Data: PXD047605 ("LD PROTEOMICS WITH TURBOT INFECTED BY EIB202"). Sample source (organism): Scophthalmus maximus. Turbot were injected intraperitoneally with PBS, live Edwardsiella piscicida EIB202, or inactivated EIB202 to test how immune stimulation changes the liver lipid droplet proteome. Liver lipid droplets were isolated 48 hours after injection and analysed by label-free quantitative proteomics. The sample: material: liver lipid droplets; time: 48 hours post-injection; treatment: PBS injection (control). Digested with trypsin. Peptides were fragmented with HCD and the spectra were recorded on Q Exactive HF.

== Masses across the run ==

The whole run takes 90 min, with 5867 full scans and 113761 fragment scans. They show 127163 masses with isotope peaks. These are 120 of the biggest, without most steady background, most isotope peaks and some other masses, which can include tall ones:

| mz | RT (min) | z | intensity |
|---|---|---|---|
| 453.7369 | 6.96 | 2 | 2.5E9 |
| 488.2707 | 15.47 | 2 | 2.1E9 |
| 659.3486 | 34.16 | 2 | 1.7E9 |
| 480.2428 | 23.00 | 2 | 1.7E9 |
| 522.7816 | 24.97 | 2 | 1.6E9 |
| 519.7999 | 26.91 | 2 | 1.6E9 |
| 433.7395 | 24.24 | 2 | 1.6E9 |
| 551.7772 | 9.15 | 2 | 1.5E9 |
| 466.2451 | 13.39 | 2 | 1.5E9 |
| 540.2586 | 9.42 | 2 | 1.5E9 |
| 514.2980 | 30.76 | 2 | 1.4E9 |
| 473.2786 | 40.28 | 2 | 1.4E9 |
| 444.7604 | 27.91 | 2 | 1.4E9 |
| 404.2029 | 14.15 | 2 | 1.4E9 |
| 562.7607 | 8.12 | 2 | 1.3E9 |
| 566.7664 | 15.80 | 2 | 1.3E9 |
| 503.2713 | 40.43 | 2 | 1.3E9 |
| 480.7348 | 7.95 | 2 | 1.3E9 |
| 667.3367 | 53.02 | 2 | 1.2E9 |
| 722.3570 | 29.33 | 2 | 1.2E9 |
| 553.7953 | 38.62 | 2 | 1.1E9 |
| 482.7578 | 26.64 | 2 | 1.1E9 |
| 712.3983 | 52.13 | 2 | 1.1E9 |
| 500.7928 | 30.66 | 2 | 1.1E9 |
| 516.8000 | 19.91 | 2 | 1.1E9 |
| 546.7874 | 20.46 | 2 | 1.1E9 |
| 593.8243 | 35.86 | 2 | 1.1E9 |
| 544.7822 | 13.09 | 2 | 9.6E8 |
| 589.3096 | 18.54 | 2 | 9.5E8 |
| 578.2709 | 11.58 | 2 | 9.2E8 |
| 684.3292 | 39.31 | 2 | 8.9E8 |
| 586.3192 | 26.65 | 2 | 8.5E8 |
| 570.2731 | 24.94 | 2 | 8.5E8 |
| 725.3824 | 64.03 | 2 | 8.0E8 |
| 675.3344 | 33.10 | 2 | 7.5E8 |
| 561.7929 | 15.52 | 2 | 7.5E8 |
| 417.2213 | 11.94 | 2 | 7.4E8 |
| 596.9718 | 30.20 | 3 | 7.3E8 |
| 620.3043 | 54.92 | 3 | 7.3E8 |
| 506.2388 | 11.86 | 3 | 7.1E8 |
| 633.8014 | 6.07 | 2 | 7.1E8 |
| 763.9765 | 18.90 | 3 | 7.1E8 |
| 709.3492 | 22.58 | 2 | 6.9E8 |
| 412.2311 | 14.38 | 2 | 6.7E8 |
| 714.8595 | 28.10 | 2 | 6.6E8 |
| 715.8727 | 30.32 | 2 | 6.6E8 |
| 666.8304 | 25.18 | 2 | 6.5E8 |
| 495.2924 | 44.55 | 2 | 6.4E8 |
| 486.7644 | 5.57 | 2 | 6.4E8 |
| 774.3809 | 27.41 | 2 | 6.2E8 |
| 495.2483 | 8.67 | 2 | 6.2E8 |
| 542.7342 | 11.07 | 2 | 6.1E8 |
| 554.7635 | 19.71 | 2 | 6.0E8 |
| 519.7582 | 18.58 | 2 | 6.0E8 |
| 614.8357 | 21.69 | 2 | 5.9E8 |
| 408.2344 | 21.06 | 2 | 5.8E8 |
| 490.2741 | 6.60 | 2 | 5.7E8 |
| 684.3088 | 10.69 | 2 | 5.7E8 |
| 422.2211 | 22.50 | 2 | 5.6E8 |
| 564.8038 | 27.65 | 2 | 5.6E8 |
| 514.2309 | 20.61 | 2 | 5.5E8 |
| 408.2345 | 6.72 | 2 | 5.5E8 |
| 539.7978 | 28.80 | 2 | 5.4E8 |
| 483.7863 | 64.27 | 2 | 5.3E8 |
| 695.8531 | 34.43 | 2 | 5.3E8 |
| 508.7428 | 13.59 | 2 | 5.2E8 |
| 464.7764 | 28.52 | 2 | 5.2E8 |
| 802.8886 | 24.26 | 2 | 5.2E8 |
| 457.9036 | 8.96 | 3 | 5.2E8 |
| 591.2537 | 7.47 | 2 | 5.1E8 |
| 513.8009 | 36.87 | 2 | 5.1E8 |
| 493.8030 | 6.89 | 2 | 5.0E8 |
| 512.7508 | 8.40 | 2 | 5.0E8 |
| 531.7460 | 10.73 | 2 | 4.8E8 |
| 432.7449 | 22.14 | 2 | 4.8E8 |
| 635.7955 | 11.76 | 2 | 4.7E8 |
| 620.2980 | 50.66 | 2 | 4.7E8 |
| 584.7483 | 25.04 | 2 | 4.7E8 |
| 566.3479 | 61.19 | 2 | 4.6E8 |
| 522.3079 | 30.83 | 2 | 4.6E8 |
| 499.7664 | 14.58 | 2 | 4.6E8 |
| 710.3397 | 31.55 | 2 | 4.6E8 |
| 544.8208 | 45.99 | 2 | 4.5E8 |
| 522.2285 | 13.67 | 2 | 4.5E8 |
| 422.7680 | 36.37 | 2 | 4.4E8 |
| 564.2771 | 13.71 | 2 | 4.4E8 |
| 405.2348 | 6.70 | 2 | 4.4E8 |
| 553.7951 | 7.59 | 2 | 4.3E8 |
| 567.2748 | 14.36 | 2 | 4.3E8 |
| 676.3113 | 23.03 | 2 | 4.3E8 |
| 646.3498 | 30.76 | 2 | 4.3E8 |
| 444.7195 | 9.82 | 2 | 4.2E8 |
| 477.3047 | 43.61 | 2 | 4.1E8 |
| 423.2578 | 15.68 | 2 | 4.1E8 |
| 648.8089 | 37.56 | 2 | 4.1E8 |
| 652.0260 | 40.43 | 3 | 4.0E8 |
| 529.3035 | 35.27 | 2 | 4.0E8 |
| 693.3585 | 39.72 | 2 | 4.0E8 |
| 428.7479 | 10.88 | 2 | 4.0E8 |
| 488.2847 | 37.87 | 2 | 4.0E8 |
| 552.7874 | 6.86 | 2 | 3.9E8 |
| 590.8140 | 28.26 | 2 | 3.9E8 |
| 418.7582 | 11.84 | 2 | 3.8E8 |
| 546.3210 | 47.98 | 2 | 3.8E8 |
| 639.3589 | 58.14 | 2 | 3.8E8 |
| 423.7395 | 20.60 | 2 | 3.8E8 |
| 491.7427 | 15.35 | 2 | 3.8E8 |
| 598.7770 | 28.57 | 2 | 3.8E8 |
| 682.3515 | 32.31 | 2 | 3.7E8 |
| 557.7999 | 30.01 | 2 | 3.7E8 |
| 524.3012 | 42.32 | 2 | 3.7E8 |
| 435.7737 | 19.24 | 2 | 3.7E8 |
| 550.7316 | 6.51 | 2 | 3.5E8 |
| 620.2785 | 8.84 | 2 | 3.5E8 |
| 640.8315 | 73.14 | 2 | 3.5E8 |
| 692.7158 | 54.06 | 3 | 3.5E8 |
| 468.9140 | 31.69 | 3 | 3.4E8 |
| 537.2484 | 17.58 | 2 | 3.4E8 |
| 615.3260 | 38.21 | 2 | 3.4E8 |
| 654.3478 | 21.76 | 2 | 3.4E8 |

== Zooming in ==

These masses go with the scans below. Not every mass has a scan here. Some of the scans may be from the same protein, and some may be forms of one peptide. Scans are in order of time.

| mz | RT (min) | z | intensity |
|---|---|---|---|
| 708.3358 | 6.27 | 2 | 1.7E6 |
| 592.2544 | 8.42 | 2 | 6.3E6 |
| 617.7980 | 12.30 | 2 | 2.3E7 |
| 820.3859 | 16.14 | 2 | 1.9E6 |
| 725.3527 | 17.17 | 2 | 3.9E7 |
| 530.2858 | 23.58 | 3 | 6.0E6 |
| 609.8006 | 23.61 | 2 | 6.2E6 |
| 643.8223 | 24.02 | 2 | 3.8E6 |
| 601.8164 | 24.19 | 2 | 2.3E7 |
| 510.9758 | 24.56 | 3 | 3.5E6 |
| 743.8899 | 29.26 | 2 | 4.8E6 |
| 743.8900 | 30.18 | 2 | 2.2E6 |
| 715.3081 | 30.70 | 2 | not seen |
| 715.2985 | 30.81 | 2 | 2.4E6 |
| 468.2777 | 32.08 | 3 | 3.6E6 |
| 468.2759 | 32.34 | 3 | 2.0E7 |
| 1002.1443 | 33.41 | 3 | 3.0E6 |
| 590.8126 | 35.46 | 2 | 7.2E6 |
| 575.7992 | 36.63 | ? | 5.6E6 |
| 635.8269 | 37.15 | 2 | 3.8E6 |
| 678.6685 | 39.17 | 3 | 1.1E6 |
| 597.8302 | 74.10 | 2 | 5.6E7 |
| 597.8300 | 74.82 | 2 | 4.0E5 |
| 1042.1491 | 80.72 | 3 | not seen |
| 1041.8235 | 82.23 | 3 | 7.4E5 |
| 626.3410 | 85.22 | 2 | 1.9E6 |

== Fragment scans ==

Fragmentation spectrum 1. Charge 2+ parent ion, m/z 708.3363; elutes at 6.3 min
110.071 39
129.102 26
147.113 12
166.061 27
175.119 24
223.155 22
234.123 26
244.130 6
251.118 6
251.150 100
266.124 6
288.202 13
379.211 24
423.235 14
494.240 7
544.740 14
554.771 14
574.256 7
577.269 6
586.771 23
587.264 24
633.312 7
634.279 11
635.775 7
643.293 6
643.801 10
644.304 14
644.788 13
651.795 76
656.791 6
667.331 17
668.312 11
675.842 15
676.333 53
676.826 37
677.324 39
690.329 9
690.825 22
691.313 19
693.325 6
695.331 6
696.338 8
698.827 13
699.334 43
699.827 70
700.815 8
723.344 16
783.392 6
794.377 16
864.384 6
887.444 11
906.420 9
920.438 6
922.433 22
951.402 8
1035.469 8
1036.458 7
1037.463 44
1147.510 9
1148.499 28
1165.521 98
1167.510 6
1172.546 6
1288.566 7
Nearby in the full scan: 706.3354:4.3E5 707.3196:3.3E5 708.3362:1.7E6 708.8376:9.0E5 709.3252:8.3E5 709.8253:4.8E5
Putative IDs:
* LHQDQAANDTFR - 99%
Protein: Sorting nexin-1 (LOC118315509, A0A8D2ZXW3)
Peaks accounted for:
  251.150 b2+
  1165.521 y10+
  651.795 y11++
  699.827 precursor-NH3++
  1037.463 y9+
  699.334 precursor-H2O++
  110.071 imm(H)
  1148.499 y10-NH3+
  175.119 y1+
  379.211 b3+
  922.433 y8+
  223.155 a2+
  794.377 y7+
  723.344 y6+
  423.235 y3+
  1147.510 y10-H2O+
  574.256 y10-H2O++
  494.240 b4+
  693.325 b6+
  266.124 int. HQ

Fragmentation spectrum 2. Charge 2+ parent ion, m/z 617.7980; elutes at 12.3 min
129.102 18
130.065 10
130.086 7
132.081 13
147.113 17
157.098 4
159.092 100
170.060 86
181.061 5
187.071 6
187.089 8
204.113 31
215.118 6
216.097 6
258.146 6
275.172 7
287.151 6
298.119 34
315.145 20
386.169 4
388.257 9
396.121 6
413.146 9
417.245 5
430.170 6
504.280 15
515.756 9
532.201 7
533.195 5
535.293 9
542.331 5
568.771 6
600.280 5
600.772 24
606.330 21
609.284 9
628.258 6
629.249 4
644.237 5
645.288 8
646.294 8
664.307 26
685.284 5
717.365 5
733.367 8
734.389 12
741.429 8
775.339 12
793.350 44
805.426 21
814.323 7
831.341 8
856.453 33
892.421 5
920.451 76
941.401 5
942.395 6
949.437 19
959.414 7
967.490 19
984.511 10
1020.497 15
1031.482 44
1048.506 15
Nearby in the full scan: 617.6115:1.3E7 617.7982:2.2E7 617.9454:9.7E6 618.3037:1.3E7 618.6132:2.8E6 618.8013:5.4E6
Putative IDs:
* WQDAQAM[+15.9949]LQK - 99%
Protein: Sorting nexin-1 (LOC118315509, A0A8D2ZXW3)
Peaks accounted for:
  159.092 imm(W)
  920.451 y8+
  1031.482 y9-NH3+
  298.119 b2-NH3+
  856.453 y8-CH4SO+
  805.426 y7+
  606.330 y5+
  315.145 b2+
  129.102 y1-H2O+
  147.113 y1+
  1048.506 y9+
  734.389 y6+
  984.511 y9-CH4SO+
  515.756 y9-H2O++
  388.257 y3+
  609.284 precursor-NH3++
  413.146 b3-NH3+
  535.293 y4+
  741.429 y7-CH4SO+
  130.086 y1-NH3+
  275.172 y2+
  430.170 b3+
  258.146 y2-NH3+
  187.071 int. DA
  287.151 a2+
  542.331 y5-CH4SO+
  717.365 y6-NH3+
  386.169 int. DAQA
Likely also present: TSNDNIGEAGVEC[+57.0215]SGNVK, charge 3, m/z 617.61; its peaks: y4+ 417.245, y5+ 504.280, b5+ 532.201, b6+ 645.288, y6+ 664.307, y7+ 793.350, y8+ 892.421, y9+ 949.437, b10+ 959.414

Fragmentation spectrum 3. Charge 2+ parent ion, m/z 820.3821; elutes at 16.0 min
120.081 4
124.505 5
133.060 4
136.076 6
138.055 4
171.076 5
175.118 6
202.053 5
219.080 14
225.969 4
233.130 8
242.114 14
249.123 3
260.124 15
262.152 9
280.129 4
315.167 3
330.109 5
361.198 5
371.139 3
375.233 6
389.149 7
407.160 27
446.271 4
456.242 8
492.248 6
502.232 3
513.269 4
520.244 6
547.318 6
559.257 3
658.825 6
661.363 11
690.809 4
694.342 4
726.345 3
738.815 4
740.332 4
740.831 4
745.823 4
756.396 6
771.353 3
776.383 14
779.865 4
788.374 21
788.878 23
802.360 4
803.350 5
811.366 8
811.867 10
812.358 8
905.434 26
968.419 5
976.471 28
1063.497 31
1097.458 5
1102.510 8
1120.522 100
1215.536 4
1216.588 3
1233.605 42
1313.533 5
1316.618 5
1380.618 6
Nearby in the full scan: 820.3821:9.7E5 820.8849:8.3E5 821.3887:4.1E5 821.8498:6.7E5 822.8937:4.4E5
Putative IDs:
* STAM[+15.9949]LGSAEDNTALSR - 99%
Protein: Sorting nexin-1 (LOC118315509, A0A8D2ZXW3)
Peaks accounted for:
  1120.522 y11+
  1233.605 y12+
  1063.497 y10+
  976.471 y9+
  407.160 b4+
  905.434 y8+
  260.124 b3+
  219.080 int. AM[+15.9949]
  242.114 b3-H2O+
  776.383 y7+
  661.363 y6+
  811.867 precursor-NH3++
  262.152 y2+
  1102.510 y11-H2O+
  811.366 precursor-H2O++
  456.242 b5-CH4SO+
  389.149 b4-H2O+
  520.244 b5+
  375.233 y3+
  175.118 y1+
  492.248 a5+
  547.318 y5+
  171.076 b2-H2O+
  694.342 y14-CH4SO++
  446.271 y4+
  513.269 b6-CH4SO+
  559.257 b6-H2O+
  1216.588 y12-NH3+
  726.345 y14++
  502.232 b5-H2O+

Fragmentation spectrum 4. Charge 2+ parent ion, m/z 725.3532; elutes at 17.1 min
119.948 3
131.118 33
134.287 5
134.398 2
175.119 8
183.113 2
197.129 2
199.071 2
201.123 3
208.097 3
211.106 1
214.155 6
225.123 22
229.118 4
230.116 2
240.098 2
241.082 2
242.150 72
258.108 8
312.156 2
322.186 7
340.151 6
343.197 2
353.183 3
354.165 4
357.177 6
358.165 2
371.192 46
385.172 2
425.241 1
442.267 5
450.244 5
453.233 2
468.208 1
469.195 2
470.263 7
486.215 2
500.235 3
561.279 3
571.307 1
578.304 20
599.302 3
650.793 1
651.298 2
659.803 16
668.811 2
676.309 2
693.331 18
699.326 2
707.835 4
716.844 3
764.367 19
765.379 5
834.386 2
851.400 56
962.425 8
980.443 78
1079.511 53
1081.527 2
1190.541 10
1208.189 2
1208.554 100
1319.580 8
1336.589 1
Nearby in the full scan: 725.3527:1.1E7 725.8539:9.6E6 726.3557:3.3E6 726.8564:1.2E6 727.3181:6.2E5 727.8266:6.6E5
Putative IDs:
* LQEVESADQQFR - 99%
Protein: Sorting nexin-1 (LOC118315509, A0A8D2ZXW3)
Peaks accounted for:
  1208.554 y10+
  980.443 y8+
  242.150 b2+
  851.400 y7+
  1079.511 y9+
  371.192 b3+
  225.123 b2-NH3+
  578.304 y4+
  764.367 y6+
  693.331 y5+
  659.803 y11-H2O++
  1190.541 y10-H2O+
  258.108 int. QE
  962.425 y8-H2O+
  175.119 y1+
  1319.580 y11-NH3+
  470.263 b4+
  322.186 y2+
  357.177 int. QEV
  214.155 a2+
  450.244 y3+
  442.267 a4+
  354.165 b3-NH3+
  229.118 int. EV
  201.123 int. EV-CO
  716.844 precursor-NH3++
  353.183 b3-H2O+
  599.302 b5+
  561.279 y4-NH3+
  668.811 y11++
  240.098 int. QE-H2O
  453.233 b4-NH3+
  676.309 y5-NH3+
  343.197 a3+
  230.116 int. QE-CO
  571.307 a5+
  211.106 int. EV-H2O

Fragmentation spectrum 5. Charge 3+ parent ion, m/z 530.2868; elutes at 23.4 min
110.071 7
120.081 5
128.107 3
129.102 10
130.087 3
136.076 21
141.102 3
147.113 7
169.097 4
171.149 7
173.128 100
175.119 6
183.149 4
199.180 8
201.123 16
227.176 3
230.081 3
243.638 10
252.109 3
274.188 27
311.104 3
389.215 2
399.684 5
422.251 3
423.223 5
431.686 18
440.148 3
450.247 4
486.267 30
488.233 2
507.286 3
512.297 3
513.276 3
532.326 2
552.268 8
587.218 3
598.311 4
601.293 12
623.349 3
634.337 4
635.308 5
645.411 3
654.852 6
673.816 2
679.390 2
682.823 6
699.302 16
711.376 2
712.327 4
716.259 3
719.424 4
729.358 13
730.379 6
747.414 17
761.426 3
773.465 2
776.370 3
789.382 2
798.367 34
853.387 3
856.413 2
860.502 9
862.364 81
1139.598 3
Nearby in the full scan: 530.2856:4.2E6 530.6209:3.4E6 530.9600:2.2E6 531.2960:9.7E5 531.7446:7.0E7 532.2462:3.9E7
Putative IDs:
* VVNHPSLLQDPDVR - 99%
Protein: Sorting nexin-1 (LOC118315509, A0A8D2ZXW3)
Peaks accounted for:
  486.267 y4+
  274.188 y2+
  747.414 b7+
  729.358 y6+
  601.293 y5+
  243.638 y4++
  860.502 b8+
  171.149 a2+
  110.071 imm(H)
  175.119 y1+
  450.247 b4+
  712.327 y6-NH3+
  634.337 b6+
  719.424 a7+
  422.251 a4+
  1139.598 y10+
  389.215 y3+

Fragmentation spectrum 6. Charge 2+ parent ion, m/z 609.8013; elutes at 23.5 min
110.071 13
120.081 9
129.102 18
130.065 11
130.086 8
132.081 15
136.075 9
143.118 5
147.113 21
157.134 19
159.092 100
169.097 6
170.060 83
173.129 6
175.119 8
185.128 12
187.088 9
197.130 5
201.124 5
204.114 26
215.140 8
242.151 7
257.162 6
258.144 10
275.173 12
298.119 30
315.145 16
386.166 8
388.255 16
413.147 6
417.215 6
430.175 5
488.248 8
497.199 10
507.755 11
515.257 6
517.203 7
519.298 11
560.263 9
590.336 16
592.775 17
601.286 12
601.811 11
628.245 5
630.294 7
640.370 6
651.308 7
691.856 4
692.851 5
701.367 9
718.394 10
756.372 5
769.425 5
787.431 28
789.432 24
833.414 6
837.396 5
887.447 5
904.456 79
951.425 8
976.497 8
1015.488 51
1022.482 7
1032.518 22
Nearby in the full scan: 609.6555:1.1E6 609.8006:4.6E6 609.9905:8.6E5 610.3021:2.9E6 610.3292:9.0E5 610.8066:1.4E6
Compared with scan 2, this peptide measures about 15.99 Da lighter. Recurring here: scan 2's b2+, b3+, y1+, y2+ and y3+. Shifted by that mass: scan 2's y4+ to 519.298, y5+ to 590.336, y6+ to 718.394, y7+ to 789.432, y8+ to 904.456.
Putative IDs:
* WQDAQAMLQK - 99%
Protein: Sorting nexin-1 (LOC118315509, A0A8D2ZXW3)
Peaks accounted for:
  159.092 imm(W)
  904.456 y8+
  1015.488 y9-NH3+
  298.119 b2-NH3+
  789.432 y7+
  1032.518 y9+
  147.113 y1+
  129.102 y1-H2O+
  590.336 y5+
  315.145 b2+
  388.255 y3+
  601.286 precursor-NH3++
  275.173 y2+
  519.298 y4+
  507.755 y9-H2O++
  718.394 y6+
  258.144 y2-NH3+
  701.367 y6-NH3+
  386.166 int. DAQA
  130.086 y1-NH3+
  242.151 int. LQ
  413.147 b3-NH3+
  257.162 y2-H2O+
  430.175 b3+

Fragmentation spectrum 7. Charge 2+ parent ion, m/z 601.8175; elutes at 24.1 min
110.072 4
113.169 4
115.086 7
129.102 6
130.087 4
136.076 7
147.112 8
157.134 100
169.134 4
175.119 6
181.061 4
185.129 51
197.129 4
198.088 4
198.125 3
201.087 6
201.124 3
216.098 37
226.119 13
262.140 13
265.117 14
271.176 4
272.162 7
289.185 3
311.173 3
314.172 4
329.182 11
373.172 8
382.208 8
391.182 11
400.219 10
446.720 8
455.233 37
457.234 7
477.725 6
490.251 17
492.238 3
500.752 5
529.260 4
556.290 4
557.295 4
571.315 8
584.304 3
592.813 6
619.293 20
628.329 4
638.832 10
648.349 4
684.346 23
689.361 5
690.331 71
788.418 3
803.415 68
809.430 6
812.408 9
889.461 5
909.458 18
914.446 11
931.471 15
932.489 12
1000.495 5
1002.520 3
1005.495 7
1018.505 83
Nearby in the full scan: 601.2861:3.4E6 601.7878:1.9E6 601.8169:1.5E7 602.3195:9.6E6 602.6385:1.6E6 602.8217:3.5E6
Putative IDs:
* ALSQLAEVEDK - 99%
Protein: Sorting nexin-1 (LOC118315509, A0A8D2ZXW3)
Peaks accounted for:
  157.134 a2+
  1018.505 y9+
  690.331 y6+
  803.415 y7+
  185.129 b2+
  216.098 int. SQ
  619.293 y5+
  490.251 y4+
  931.471 y8+
  262.140 y2+
  914.446 y8-NH3+
  391.182 y3+
  329.182 int. LSQ
  400.219 b4+
  382.208 b4-H2O+
  147.112 y1+
  373.172 y3-H2O+
  272.162 b3+
  457.234 y8-H2O++
  129.102 y1-H2O+
  592.813 precursor-H2O++
  201.087 int. AE
  1000.495 y9-H2O+
  500.752 y9-H2O++
  198.088 int. SQ-H2O
  130.087 y1-NH3+
  557.295 y10-H2O++
  314.172 int. LAE
  201.124 int. LS
  311.173 int. LSQ-H2O

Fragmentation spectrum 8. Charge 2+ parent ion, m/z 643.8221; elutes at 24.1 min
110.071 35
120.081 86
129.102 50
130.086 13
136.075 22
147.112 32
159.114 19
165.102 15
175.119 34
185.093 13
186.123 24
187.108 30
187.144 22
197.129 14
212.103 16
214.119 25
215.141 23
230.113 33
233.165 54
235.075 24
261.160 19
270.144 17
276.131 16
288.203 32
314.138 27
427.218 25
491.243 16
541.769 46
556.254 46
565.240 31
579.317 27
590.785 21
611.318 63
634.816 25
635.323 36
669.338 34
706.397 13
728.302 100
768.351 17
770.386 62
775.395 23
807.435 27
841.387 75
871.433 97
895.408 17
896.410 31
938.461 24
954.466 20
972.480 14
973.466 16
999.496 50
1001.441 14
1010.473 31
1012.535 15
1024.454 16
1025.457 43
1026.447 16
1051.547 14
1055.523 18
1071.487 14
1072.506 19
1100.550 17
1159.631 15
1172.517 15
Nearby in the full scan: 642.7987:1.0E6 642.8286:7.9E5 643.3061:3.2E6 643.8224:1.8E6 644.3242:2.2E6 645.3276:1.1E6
Putative IDs:
* VSTQTTLSM[+15.9949]FR - 99%
Protein: Sorting nexin-1 (LOC118315509, A0A8D2ZXW3)
Peaks accounted for:
  871.433 y7+
  120.081 imm(F)
  770.386 y6+
  999.496 y8+
  541.769 y9-H2O++
  556.254 y4+
  635.323 precursor-H2O++ 13C
  669.338 y5+
  175.119 y1+
  187.108 b2+
  807.435 y7-CH4SO+
  427.218 y7-H2O++
  634.816 precursor-H2O++
  159.114 a2+
  1100.550 y9+
  270.144 b3-H2O+
  491.243 y8-H2O++
Likely also present: ETTLLYTC[+57.0215]ER, charge 2, m/z 643.31; its peaks: y4+ 565.240, y5+ 728.302, y6+ 841.387, y7+ 954.466, y8+ 1055.523

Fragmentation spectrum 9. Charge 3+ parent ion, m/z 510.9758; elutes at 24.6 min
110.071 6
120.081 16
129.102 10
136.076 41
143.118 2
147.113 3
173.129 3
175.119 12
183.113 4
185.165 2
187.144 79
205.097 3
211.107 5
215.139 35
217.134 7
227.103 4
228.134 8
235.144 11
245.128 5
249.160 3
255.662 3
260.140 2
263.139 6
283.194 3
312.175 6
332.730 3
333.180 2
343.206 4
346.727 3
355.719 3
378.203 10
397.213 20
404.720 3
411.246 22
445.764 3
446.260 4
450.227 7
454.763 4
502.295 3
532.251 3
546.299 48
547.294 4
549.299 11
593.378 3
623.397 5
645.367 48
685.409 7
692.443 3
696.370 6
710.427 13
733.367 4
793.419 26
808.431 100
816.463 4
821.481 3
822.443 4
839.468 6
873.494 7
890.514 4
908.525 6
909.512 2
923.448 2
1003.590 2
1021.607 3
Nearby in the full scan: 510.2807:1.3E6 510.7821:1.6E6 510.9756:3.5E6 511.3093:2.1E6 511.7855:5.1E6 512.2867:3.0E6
Putative IDs:
* KLHTLVESLVVHR - 99%
Protein: Sorting nexin-1 (LOC118315509, A0A8D2ZXW3)
Peaks accounted for:
  645.367 y11++
  411.246 y3+
  710.427 y6+
  175.119 y1+
  110.071 imm(H)
  908.525 b8+
  839.468 y7+
  312.175 y2+
  623.397 y5+
  822.443 y7-NH3+
  890.514 b8-H2O+
  454.763 b8++
  445.764 b8-H2O++
  1021.607 b9+
  502.295 b9-H2O++
  346.727 b6++
  255.662 y4++
  593.378 b5+
  821.481 b7+
  355.719 y6++
  692.443 b6+
  1003.590 b9-H2O+
Likely also present: LNPFVTSSR, charge 2, m/z 510.78; its peaks: b2+ 228.134, y4+ 450.227, y5+ 549.299, y6+ 696.370, y7+ 793.419

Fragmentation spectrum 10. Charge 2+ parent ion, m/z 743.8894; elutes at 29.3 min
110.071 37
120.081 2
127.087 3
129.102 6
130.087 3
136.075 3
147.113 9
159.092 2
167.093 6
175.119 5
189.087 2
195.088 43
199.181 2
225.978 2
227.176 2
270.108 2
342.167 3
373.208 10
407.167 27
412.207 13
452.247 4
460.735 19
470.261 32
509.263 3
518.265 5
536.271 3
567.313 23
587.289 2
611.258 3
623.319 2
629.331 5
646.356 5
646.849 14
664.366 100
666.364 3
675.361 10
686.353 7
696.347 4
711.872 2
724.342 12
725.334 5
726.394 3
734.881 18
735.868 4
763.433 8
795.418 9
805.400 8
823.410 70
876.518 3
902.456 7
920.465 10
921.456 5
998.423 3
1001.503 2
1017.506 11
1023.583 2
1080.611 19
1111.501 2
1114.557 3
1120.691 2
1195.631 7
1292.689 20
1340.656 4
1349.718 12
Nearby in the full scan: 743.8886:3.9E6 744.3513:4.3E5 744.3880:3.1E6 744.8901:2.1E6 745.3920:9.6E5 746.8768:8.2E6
Putative IDs:
* HGPN[+0.9840]GFIVPPPPEK - 99%
Protein: Sorting nexin-1 (LOC118315509, A0A8D2ZXW3)
Peaks accounted for:
  664.366 y6+
  823.410 b8+
  195.088 b2+
  110.071 imm(H)
  470.261 y4+
  407.167 b4+
  567.313 y5+
  1292.689 y12+
  1080.611 y10+
  460.735 b9++
  734.881 precursor-H2O++
  646.849 y12++
  412.207 b8++
  724.342 b7+
  1349.718 y13+
  1017.506 b10+
  675.361 y13++
  373.208 y3+
  920.465 b9+
  147.113 y1+
  795.418 a8+
  805.400 b8-H2O+
  763.433 y7+
  902.456 b9-H2O+
  1195.631 y11+
  129.102 y1-H2O+
  167.093 a2+
  629.331 int. PN[+0.9840]GFIV
  646.356 y6-H2O+
  518.265 int. PPPPE
  1340.656 b13+
  696.347 a7+
  452.247 y4-H2O+
  611.258 b6+
  509.263 b10++
  876.518 y8+
  1114.557 b11+
  130.087 y1-NH3+
  270.108 int. GPN[+0.9840]
  120.081 imm(F)
  1023.583 y9+

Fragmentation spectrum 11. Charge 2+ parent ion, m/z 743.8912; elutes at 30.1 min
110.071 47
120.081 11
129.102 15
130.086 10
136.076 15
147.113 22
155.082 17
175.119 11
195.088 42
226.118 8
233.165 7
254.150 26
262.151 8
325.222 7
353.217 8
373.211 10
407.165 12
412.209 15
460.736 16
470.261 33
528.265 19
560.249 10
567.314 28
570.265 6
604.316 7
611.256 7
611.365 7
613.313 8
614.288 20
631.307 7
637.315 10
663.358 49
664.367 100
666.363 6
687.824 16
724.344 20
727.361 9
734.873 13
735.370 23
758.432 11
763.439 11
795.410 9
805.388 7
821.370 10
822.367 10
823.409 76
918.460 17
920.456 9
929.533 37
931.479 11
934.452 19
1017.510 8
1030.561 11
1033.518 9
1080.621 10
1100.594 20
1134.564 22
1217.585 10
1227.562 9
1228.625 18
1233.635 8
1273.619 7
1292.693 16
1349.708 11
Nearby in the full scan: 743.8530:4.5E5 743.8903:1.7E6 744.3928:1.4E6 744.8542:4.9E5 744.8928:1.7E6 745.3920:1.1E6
Same precursor as scan 10. Shared peaks include scan 10's y3+, y4+, y5+, y6+, y7+, y10+, y12+ and y13+.
Putative IDs:
* HGPN[+0.9840]GFIVPPPPEK - 98%
Protein: Sorting nexin-1 (LOC118315509, A0A8D2ZXW3)
Peaks accounted for:
  664.367 y6+
  823.409 b8+
  110.071 imm(H)
  195.088 b2+
  470.261 y4+
  567.314 y5+
  735.370 precursor-NH3++
  147.113 y1+
  724.344 b7+
  155.082 int. GP
  1292.693 y12+
  460.736 b9++
  129.102 y1-H2O+
  412.209 b8++
  734.873 precursor-H2O++
  407.165 b4+
  763.439 y7+
  1349.708 y13+
  120.081 imm(F)
  130.086 y1-NH3+
  373.211 y3+
  1080.621 y10+
  795.410 a8+
  920.456 b9+
  1017.510 b10+
  611.256 b6+
  666.363 y13-H2O++

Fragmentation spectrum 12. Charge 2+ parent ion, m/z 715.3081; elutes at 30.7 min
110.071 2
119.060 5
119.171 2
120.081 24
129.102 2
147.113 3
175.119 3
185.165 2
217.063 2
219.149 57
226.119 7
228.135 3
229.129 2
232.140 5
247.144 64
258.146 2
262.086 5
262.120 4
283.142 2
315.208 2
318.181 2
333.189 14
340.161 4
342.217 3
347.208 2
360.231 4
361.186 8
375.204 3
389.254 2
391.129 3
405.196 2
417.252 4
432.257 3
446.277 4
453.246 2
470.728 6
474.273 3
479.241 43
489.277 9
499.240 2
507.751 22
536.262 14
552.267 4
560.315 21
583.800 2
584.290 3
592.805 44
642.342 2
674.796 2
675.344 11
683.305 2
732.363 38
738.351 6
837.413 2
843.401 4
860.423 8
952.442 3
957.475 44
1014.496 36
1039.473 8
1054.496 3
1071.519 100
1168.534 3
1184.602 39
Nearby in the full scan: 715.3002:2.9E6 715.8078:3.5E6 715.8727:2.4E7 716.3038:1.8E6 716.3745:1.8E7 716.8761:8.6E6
Putative IDs:
* M[+15.9949]NESDVWFEEK - 90%
Protein: Sorting nexin-1 (LOC118315509, A0A8D2ZXW3)
Peaks accounted for:
  120.081 imm(F)
  1039.473 y8+
  738.351 y5+
  262.086 b2+
  552.267 y4+
  391.129 b3+
  147.113 y1+
  952.442 y7+
  405.196 y3+
  837.413 y6+
  258.146 y2-H2O+
  683.305 precursor-CH4SO++
  129.102 y1-H2O+
Likely also present: FVIGGPQGDAGVTGR, charge 2, m/z 715.87; its peaks: y1+ 175.119, y2+ 232.140, b2+ 247.144, y3+ 333.189, b3+ 360.231, b4+ 417.252, y4+ 432.257, b5+ 474.273, y5+ 489.277, y6+ 560.315, y7+ 675.344, y8+ 732.363, y9+ 860.423, y10+ 957.475, y11+ 1014.496, y12+ 1071.519, y13+ 1184.602

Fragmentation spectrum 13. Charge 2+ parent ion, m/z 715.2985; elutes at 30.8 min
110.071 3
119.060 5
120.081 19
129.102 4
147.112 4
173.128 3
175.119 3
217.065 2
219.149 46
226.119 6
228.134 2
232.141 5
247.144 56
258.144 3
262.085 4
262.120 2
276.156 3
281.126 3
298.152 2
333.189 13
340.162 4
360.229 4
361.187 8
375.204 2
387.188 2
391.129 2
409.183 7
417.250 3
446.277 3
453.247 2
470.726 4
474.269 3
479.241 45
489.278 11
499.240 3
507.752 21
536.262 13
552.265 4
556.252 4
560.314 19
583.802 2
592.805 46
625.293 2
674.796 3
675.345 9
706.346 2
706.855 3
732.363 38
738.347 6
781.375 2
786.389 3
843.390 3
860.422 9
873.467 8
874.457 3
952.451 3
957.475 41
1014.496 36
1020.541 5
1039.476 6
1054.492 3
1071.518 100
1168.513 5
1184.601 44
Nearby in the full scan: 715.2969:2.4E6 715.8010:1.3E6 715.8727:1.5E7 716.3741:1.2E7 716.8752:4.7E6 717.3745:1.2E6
Same precursor as scan 12 and at about the same time. Shared peaks include that scan's b2+, b3+, y1+, y4+, y5+, y7+ and y8+.
Putative IDs:
* M[+15.9949]NESDVWFEEK - 90%
Protein: Sorting nexin-1 (LOC118315509, A0A8D2ZXW3)
Peaks accounted for:
  120.081 imm(F)
  1039.476 y8+
  738.347 y5+
  1168.513 y9+
  262.085 b2+
  147.112 y1+
  552.265 y4+
  129.102 y1-H2O+
  258.144 y2-H2O+
  276.156 y2+
  952.451 y7+
  391.129 b3+
  387.188 y3-H2O+
Likely also present: FVIGGPQGDAGVTGR, charge 2, m/z 715.87; its peaks: y1+ 175.119, y2+ 232.141, b2+ 247.144, y3+ 333.189, b3+ 360.229, b4+ 417.250, b5+ 474.269, y5+ 489.278, y6+ 560.314, y7+ 675.345, y8+ 732.363, y9+ 860.422, y10+ 957.475, y11+ 1014.496, y12+ 1071.518, y13+ 1184.601

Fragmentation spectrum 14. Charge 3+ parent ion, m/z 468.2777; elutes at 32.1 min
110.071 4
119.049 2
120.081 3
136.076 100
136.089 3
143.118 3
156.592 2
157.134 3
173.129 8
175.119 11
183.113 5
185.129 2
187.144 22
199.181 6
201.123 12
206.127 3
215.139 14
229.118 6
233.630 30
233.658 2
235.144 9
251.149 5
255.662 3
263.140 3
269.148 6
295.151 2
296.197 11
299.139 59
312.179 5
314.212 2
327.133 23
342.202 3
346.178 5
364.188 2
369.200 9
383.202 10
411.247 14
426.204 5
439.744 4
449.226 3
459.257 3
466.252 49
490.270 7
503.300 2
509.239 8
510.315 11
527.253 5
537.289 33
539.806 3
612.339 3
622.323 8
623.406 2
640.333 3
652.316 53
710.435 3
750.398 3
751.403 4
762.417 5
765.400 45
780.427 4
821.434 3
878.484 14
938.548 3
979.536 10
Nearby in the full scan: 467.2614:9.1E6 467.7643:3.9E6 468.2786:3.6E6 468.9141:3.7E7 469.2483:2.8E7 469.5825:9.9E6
Compared with scan 9, this peptide measures about 128.09 Da lighter. Shared peaks include scan 9's y1+, y2+, y3+, y4++, y5+ and y6+. Moved by the same mass: that scan's b8+ to 780.427 (b7+ here).
Putative IDs:
* LHTLVESLVVHR - 90%
Protein: Sorting nexin-1 (LOC118315509, A0A8D2ZXW3)
Peaks accounted for:
  411.247 y3+
  175.119 y1+
  510.315 y4+
  251.149 b2+
  312.179 y2+
  762.417 b7-H2O+
  110.071 imm(H)
  780.427 b7+
  206.127 y3++
  255.662 y4++
  938.548 y8+
  710.435 y6+
  623.406 y5+
  295.151 y2-NH3+
  156.592 y2++
Likely also present: YYVTIIDAPGHR, charge 3, m/z 468.91; its peaks: b2+ 327.133, y3+ 369.200, b3+ 426.204, y4+ 466.252, b4+ 527.253, y5+ 537.289, b5+ 640.333, y6+ 652.316, y7+ 765.400, y8+ 878.484, y9+ 979.536

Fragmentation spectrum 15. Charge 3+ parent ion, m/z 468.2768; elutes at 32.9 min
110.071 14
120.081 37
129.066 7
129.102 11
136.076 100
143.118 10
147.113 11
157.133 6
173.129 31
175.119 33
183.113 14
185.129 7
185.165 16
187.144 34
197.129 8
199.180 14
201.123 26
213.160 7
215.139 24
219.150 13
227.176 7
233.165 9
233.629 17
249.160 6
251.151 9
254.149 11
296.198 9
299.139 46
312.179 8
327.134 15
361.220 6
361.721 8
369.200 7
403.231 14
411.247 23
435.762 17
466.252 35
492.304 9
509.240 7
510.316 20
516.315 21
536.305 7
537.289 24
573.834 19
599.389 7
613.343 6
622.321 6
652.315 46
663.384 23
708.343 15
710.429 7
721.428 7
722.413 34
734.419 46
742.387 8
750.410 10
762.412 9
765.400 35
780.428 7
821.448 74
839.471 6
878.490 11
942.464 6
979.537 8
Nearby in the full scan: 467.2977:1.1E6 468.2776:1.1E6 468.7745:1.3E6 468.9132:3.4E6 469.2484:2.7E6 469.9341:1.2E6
The same precursor as scan 14. Recurring here: that scan's b2+, b7+, y1+, y2+, y3+, y4+ and y6+.
Putative IDs:
* LHTLVESLVVHR - 99%
Protein: Sorting nexin-1 (LOC118315509, A0A8D2ZXW3)
Peaks accounted for:
  175.119 y1+
  411.247 y3+
  510.316 y4+
  110.071 imm(H)
  492.304 y4-H2O+
  762.412 b7-H2O+
  251.151 b2+
  312.179 y2+
  780.428 b7+
  710.429 y6+
  839.471 y7+
Likely also present: YYVTIIDAPGHR, charge 3, m/z 468.91; its peaks: b2+ 327.134, y3+ 369.200, y4+ 466.252, y5+ 537.289, y6+ 652.315, y7+ 765.400, y8+ 878.490, y9+ 979.537

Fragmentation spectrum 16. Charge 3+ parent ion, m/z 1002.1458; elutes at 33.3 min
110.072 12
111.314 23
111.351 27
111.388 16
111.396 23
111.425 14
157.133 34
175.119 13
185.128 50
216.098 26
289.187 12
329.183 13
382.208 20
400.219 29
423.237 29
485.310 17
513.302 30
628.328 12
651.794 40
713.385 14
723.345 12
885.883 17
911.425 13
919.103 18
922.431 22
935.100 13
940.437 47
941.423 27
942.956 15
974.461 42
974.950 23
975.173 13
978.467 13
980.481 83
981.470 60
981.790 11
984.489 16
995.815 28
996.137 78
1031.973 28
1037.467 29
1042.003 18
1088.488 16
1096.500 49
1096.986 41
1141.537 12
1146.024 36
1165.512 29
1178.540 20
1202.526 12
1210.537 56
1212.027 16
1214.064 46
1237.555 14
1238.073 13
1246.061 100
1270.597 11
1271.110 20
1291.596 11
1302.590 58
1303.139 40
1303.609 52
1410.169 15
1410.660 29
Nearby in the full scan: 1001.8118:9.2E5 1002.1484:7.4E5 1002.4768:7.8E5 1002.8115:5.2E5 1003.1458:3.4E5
Putative IDs:
* ALSQLAEVEDKM[+15.9949]EQLHQDQAANDTFR isolated at M+1 - 99%
Protein: Sorting nexin-1 (LOC118315509, A0A8D2ZXW3)
Peaks accounted for:
  1246.061 y21++
  980.481 precursor-CH4SO+++
  996.137 precursor-NH3+++
  1302.590 y11+
  1210.537 y20++
  185.128 b2+
  1096.500 y18++
  940.437 y24+++
  1214.064 y21-CH4SO++
  974.461 y16++
  651.794 y11++
  1146.024 y19++
  157.133 a2+
  513.302 b5+
  1165.512 y10+
  400.219 b4+
  1037.467 y9+
  423.237 y3+
  1410.660 y24++ 13C
  1031.973 y17++
  995.815 precursor-H2O+++
  216.098 int. SQ
  922.431 y8+
  1178.540 y20-CH4SO++
  382.208 b4-H2O+
  485.310 a5+
  1410.169 y24++
  713.385 b7+
  1237.555 y21-NH3++
  329.183 int. LSQ
  175.119 y1+
  911.425 b16-NH3++
  110.072 imm(H)
  723.345 y6+

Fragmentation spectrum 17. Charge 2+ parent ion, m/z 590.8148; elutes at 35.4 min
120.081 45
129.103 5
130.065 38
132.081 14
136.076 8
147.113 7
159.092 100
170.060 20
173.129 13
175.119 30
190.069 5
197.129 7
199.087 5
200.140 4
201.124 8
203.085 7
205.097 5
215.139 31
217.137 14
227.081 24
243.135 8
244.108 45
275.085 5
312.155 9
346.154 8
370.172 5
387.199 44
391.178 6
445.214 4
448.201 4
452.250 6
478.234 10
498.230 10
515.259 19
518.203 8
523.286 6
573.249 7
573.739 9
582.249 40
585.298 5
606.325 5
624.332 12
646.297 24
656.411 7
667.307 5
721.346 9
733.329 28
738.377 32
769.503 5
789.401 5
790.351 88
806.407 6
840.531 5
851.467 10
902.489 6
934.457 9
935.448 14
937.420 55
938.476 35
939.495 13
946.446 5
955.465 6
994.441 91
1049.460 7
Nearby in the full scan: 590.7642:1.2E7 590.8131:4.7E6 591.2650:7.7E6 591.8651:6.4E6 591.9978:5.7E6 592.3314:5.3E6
Putative IDs:
* ELSLNTASFAK - 99%
Protein: Sorting nexin-1 (LOC118315509, A0A8D2ZXW3)
Peaks accounted for:
  120.081 imm(F)
  938.476 y9+
  738.377 y7+
  215.139 a2+
  624.332 y6+
  851.467 y8+
  721.346 y7-NH3+
  312.155 b3-H2O+
  243.135 b2+
  201.124 y2-NH3+
  147.113 y1+
  452.250 y4+
  523.286 y5+
  606.325 y6-H2O+
  946.446 b9-NH3+
  129.103 y1-H2O+
  200.140 y2-H2O+
Likely also present: WGFGSMQPDR, charge 2, m/z 590.76; its peaks: y1+ 175.119, b2+ 244.108, y3+ 387.199, b3+ 391.178, y4+ 515.259, y5+ 646.297, y6+ 733.329, y7+ 790.351, y8+ 937.420, y9+ 994.441

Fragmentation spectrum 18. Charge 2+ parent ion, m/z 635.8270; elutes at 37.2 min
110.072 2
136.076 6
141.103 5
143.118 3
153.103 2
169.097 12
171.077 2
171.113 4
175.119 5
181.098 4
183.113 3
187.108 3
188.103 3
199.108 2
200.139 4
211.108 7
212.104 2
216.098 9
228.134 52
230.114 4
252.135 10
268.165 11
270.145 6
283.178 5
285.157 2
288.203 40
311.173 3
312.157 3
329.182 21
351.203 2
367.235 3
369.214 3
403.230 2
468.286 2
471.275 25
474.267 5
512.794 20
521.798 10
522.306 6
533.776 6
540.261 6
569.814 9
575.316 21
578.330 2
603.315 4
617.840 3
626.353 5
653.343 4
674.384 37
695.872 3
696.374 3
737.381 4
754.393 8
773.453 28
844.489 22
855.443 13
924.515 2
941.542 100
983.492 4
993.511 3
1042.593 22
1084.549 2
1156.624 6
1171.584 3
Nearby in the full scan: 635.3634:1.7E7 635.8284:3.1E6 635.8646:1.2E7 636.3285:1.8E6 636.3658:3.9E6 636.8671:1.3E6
Compared with scan 8, the neutral mass is about 15.99 Da lighter. Shared peaks include scan 8's b2+ and y1+. Moved by the same mass: scan 8's y4+ to 540.261, y5+ to 653.343, y6+ to 754.393, y7+ to 855.443, y8+ to 983.492.
Putative IDs:
* VSTQTTLSMFR - 90%
Protein: Sorting nexin-1 (LOC118315509, A0A8D2ZXW3)
Peaks accounted for:
  855.443 y7+
  169.097 b2-H2O+
  754.393 y6+
  540.261 y4+
  270.145 b3-H2O+
  533.776 y9-H2O++
  175.119 y1+
  653.343 y5+
  983.492 y8+
  1171.584 y10+
  187.108 b2+
  1084.549 y9+
Likely also present: INTPAVVTADLR, charge 2, m/z 635.36; its peaks: b2+ 228.134, y2+ 288.203, b3+ 329.182, y3+ 403.230, y4+ 474.267, y5+ 575.316, y6+ 674.384, y7+ 773.453, y8+ 844.489, y9+ 941.542, y10+ 1042.593

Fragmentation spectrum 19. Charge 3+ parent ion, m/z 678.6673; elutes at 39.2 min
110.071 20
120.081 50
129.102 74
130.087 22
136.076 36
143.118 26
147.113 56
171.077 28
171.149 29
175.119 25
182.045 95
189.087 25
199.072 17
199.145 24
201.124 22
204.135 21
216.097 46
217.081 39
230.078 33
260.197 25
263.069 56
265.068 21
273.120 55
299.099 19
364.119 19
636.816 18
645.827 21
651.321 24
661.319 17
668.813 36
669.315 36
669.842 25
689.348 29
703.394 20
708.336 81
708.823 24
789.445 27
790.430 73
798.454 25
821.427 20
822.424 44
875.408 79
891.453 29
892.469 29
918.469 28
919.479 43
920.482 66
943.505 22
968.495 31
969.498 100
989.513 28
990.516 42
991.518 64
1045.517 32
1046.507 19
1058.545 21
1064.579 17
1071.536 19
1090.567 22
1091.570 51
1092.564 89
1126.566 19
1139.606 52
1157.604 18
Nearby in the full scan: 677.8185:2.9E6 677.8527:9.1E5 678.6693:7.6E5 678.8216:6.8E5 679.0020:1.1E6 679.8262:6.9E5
Putative IDs:
* SEVTGSVTDLGLGEGEQEVK - 90%
Protein: Sorting nexin-1 (LOC118315509, A0A8D2ZXW3)
Peaks accounted for:
  875.408 y8+
  129.102 y1-H2O+
  147.113 y1+
  217.081 b2+
  1045.517 y10+
  689.348 y6+
  189.087 a2+
  130.087 y1-NH3+
  1046.507 b11+
  199.072 b2-H2O+
Likely also present: SQGIFIGGGNTFR, charge 2, m/z 677.35; its peaks: y1+ 175.119, b2+ 216.097, b3+ 273.120, y6+ 651.321, y8+ 821.427, y9+ 968.495

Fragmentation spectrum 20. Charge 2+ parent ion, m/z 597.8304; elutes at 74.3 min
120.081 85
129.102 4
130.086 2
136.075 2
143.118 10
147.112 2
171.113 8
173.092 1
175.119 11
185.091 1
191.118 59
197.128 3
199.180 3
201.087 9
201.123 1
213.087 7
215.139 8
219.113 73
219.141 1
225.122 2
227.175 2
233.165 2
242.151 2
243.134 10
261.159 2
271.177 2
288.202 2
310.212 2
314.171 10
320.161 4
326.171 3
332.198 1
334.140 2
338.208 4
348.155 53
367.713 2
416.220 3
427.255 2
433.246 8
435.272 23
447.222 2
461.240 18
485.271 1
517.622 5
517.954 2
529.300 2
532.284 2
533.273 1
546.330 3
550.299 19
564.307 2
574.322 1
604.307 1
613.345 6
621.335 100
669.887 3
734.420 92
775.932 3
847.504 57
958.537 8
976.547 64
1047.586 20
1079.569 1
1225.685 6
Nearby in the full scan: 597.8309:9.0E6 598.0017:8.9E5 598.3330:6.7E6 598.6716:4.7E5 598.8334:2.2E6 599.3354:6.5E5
Putative IDs:
* FAELIADFIR - 99%
Protein: Sorting nexin-1 (LOC118315509, A0A8D2ZXW3)
Peaks accounted for:
  621.335 y5+
  734.420 y6+
  120.081 imm(F)
  219.113 b2+
  976.547 y8+
  191.118 a2+
  847.504 y7+
  348.155 b3+
  435.272 y3+
  1047.586 y9+
  550.299 y4+
  461.240 b4+
  175.119 y1+
  314.171 int. AEL
  243.134 int. EL
  201.087 int. AE
  433.246 a4+
  958.537 y8-H2O+
  215.139 int. EL-CO
  320.161 a3+
  199.180 int. LI-CO
  546.330 a5+
  367.713 y6++
  233.165 int. FI-CO
  227.175 int. LI
  334.140 int. ADF
  427.255 int. AELI
  288.202 y2+
  532.284 y4-H2O+
  447.222 int. IADF
  225.122 int. EL-H2O
  271.177 y2-NH3+
  261.159 int. FI
  173.092 int. AE-CO
  574.322 b5+
  533.273 y4-NH3+
  604.307 y5-NH3+

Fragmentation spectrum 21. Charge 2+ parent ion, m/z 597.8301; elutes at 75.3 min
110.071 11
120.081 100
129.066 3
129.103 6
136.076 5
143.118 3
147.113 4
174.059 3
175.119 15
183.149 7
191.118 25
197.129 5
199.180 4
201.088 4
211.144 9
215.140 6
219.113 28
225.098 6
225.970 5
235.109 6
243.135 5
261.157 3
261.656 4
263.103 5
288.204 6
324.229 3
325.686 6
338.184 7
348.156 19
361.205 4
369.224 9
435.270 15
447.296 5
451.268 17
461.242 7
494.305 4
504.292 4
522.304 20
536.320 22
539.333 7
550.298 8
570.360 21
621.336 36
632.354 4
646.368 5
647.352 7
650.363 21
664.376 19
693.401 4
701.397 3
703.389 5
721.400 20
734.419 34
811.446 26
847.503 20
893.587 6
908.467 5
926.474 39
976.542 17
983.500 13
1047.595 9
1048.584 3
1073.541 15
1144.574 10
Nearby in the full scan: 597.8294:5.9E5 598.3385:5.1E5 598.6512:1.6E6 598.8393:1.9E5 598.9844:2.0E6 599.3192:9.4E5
The same precursor as scan 20. The peaks in common include scan 20's y2+, y3+, y4+, y5+, y6+, y7+, y8+ and y9+.
Putative IDs:
* FAELIADFIR - 99%
Protein: Sorting nexin-1 (LOC118315509, A0A8D2ZXW3)
Peaks accounted for:
  120.081 imm(F)
  621.336 y5+
  734.419 y6+
  219.113 b2+
  191.118 a2+
  847.503 y7+
  348.156 b3+
  976.542 y8+
  175.119 y1+
  435.270 y3+
  1047.595 y9+
  550.298 y4+
  461.242 b4+
  288.204 y2+
  215.140 int. EL-CO
  235.109 int. DF-CO
  243.135 int. EL
  263.103 int. DF
  201.088 int. AE
Likely also present: HSLLAQAFDFQTFLR, charge 3, m/z 598.65; its peaks: b2+ 225.098, b3+ 338.184, b4+ 451.268, b5+ 522.304, y4+ 536.320, b6+ 650.363, y5+ 664.376, b7+ 721.400, y6+ 811.446, y7+ 926.474, b9+ 983.500, y8+ 1073.541, y9+ 1144.574

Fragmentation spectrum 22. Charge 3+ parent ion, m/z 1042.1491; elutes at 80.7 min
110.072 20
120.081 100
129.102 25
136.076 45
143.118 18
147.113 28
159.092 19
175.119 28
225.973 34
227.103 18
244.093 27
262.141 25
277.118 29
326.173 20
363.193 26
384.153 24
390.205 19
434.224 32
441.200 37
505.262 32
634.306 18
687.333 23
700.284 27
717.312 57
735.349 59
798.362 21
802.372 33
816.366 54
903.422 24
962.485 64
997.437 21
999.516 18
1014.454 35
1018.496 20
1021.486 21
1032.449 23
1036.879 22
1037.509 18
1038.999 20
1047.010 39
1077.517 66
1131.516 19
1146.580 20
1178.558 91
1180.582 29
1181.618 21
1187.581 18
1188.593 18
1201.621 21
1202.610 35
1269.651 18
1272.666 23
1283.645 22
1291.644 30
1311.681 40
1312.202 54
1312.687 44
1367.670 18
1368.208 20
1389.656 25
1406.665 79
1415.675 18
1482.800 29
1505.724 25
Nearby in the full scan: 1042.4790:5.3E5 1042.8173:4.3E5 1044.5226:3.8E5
Putative IDs:
* NESASEVVSEPLDDFVDLTN[+0.9840]NITEAATDK - 95%
Protein: Sorting nexin-1 (LOC118315509, A0A8D2ZXW3)
Peaks accounted for:
  120.081 imm(F)
  1178.558 y11+
  1406.665 y13+
  1077.517 y10+
  962.485 y9+
  735.349 y7+
  717.312 b7+
  816.366 b8+
  1047.010 y19++
  441.200 int. PLDD
  1014.454 b10-H2O+
  505.262 y5+
  434.224 y4+
  1291.644 y12+
  147.113 y1+
  700.284 b7-NH3+
  244.093 b2+
  363.193 y3+
  1389.656 y13-NH3+
  262.141 y2+
  1505.724 y14+
  129.102 y1-H2O+
  384.153 b4-H2O+
  903.422 b9+
  687.333 int. PLDDFV
  1032.449 b10+
  798.362 b8-H2O+
  326.173 int. PLD
  227.103 int. EP
  634.306 y6+

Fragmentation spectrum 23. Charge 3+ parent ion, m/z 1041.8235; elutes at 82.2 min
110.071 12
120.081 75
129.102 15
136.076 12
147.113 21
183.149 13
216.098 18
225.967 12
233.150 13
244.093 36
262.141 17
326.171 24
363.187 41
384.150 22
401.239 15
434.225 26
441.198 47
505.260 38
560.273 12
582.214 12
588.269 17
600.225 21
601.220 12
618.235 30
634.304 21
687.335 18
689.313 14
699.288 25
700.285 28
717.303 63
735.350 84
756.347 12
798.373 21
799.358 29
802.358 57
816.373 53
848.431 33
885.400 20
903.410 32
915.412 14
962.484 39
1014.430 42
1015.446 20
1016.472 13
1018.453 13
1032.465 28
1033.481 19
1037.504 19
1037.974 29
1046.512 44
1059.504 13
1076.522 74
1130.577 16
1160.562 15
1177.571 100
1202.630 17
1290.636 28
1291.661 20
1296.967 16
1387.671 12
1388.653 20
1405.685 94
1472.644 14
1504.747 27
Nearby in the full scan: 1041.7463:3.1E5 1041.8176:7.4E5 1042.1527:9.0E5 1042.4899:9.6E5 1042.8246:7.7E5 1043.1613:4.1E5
Compared with scan 22, the neutral mass is about 0.98 Da lighter. The peaks in common include that scan's y1+, y2+, y3+, y4+, y5+, y6+, y7+ and y9+. Moved by the same mass, divided by the ion's charge: scan 22's y10+ to 1076.522, y11+ to 1177.571, y13+ to 1405.685, y14+ to 1504.747, y19++ to 1046.512.
Putative IDs:
* NESASEVVSEPLDDFVDLTNNITEAATDK - 99%
Protein: Sorting nexin-1 (LOC118315509, A0A8D2ZXW3)
Peaks accounted for:
  1177.571 y11+
  1405.685 y13+
  735.350 y7+
  120.081 imm(F)
  1076.522 y10+
  717.303 b7+
  816.373 b8+
  441.198 int. PLDD
  1046.512 y19++
  1014.430 b10-H2O+
  363.187 y3+
  962.484 y9+
  505.260 y5+
  244.093 b2+
  848.431 y8+
  903.410 b9+
  618.235 b6+
  799.358 b8-NH3+
  1290.636 y12+
  700.285 b7-NH3+
  1504.747 y14+
  434.225 y4+
  699.288 b7-H2O+
  326.171 int. PLD
  384.150 b4-H2O+
  600.225 b6-H2O+
  634.304 y6+
  798.373 b8-H2O+
  147.113 y1+
  1388.653 y13-NH3+
  885.400 b9-H2O+
  1037.504 y19-H2O++
  687.335 int. PLDDFV
  216.098 a2+
  262.141 y2+
  588.269 int. PLDDF
  129.102 y1-H2O+
  689.313 a7+
  1472.644 b14+
  1059.504 y10-NH3+
  1387.671 y13-H2O+

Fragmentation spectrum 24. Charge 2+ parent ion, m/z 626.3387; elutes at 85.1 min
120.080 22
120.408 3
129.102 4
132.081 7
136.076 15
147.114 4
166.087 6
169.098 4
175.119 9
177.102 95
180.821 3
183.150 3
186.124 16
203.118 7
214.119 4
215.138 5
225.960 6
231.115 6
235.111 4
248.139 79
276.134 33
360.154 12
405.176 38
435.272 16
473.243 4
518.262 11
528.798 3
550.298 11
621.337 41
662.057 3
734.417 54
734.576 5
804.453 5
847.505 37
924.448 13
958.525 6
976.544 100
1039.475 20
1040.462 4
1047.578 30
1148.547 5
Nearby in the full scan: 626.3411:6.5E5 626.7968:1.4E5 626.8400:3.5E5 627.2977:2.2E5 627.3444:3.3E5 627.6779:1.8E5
Compared with scan 20, the neutral mass is about 57.02 Da heavier. Recurring here: that scan's y1+, y3+, y4+, y5+, y6+, y7+, y8+ and y9+. Shifted by that mass: scan 20's b2+ to 276.134, b3+ to 405.176, b4+ to 518.262.
Putative IDs:
* [+57.0215]-FAELIADFIR - 85%
Protein: Sorting nexin-1 (LOC118315509, A0A8D2ZXW3)
Peaks accounted for:
  976.544 y8+
  177.102 a1+
  248.139 a2+
  734.417 y6+
  621.337 y5+
  405.176 b3+
  847.505 y7+
  276.134 b2+
  1047.578 y9+
  120.080 imm(F)
  435.272 y3+
  550.298 y4+
  518.262 b4+
  175.119 y1+
  958.525 y8-H2O+

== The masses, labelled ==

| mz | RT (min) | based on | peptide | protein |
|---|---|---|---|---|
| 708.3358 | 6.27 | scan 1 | LHQDQAANDTFR | Sorting nexin-1 (A0A8D2ZXW3) |
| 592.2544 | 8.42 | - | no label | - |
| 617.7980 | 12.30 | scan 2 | WQDAQAM[+15.9949]LQK | Sorting nexin-1 (A0A8D2ZXW3) |
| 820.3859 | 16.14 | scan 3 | STAM[+15.9949]LGSAEDNTALSR | Sorting nexin-1 (A0A8D2ZXW3) |
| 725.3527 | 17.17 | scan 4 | LQEVESADQQFR | Sorting nexin-1 (A0A8D2ZXW3) |
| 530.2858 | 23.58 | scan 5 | VVNHPSLLQDPDVR | Sorting nexin-1 (A0A8D2ZXW3) |
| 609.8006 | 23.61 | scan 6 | WQDAQAMLQK | Sorting nexin-1 (A0A8D2ZXW3) |
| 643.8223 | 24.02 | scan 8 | VSTQTTLSM[+15.9949]FR | Sorting nexin-1 (A0A8D2ZXW3) |
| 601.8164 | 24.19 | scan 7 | ALSQLAEVEDK | Sorting nexin-1 (A0A8D2ZXW3) |
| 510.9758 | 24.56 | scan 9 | KLHTLVESLVVHR | Sorting nexin-1 (A0A8D2ZXW3) |
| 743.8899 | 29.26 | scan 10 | HGPN[+0.9840]GFIVPPPPEK | Sorting nexin-1 (A0A8D2ZXW3) |
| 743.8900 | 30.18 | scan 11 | HGPN[+0.9840]GFIVPPPPEK | Sorting nexin-1 (A0A8D2ZXW3) |
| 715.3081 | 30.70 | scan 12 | M[+15.9949]NESDVWFEEK | Sorting nexin-1 (A0A8D2ZXW3) |
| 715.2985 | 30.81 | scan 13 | M[+15.9949]NESDVWFEEK | Sorting nexin-1 (A0A8D2ZXW3) |
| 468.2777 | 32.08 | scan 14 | LHTLVESLVVHR | Sorting nexin-1 (A0A8D2ZXW3) |
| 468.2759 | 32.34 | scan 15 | LHTLVESLVVHR | Sorting nexin-1 (A0A8D2ZXW3) |
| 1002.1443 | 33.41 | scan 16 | ALSQLAEVEDKM[+15.9949]EQLHQDQAANDTFR isolated at M+1 | Sorting nexin-1 (A0A8D2ZXW3) |
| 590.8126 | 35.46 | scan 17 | ELSLNTASFAK | Sorting nexin-1 (A0A8D2ZXW3) |
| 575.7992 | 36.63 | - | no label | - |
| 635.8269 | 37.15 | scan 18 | VSTQTTLSMFR | Sorting nexin-1 (A0A8D2ZXW3) |
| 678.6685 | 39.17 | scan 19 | SEVTGSVTDLGLGEGEQEVK | Sorting nexin-1 (A0A8D2ZXW3) |
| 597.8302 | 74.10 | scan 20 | FAELIADFIR | Sorting nexin-1 (A0A8D2ZXW3) |
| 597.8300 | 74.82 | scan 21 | FAELIADFIR | Sorting nexin-1 (A0A8D2ZXW3) |
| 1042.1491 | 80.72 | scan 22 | NESASEVVSEPLDDFVDLTN[+0.9840]NITEAATDK | Sorting nexin-1 (A0A8D2ZXW3) |
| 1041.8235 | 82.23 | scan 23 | NESASEVVSEPLDDFVDLTNNITEAATDK | Sorting nexin-1 (A0A8D2ZXW3) |
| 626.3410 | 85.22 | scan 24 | [+57.0215]-FAELIADFIR | Sorting nexin-1 (A0A8D2ZXW3) |

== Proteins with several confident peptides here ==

- Scans 1, 2, 3, 4, 5, 6, 7, 8, 9, 10, 11, 12, 13, 14, 15, 16, 17, 18, 19, 20, 21, 22, 23 and 24: 16 peptides of Sorting nexin-1 (LOC118315509, A0A8D2ZXW3). These scans cover residues 145-173, 222-241, 509-519, 543-556, 591-604, 644-679, 681-743 and 762-771 of its 864 residues.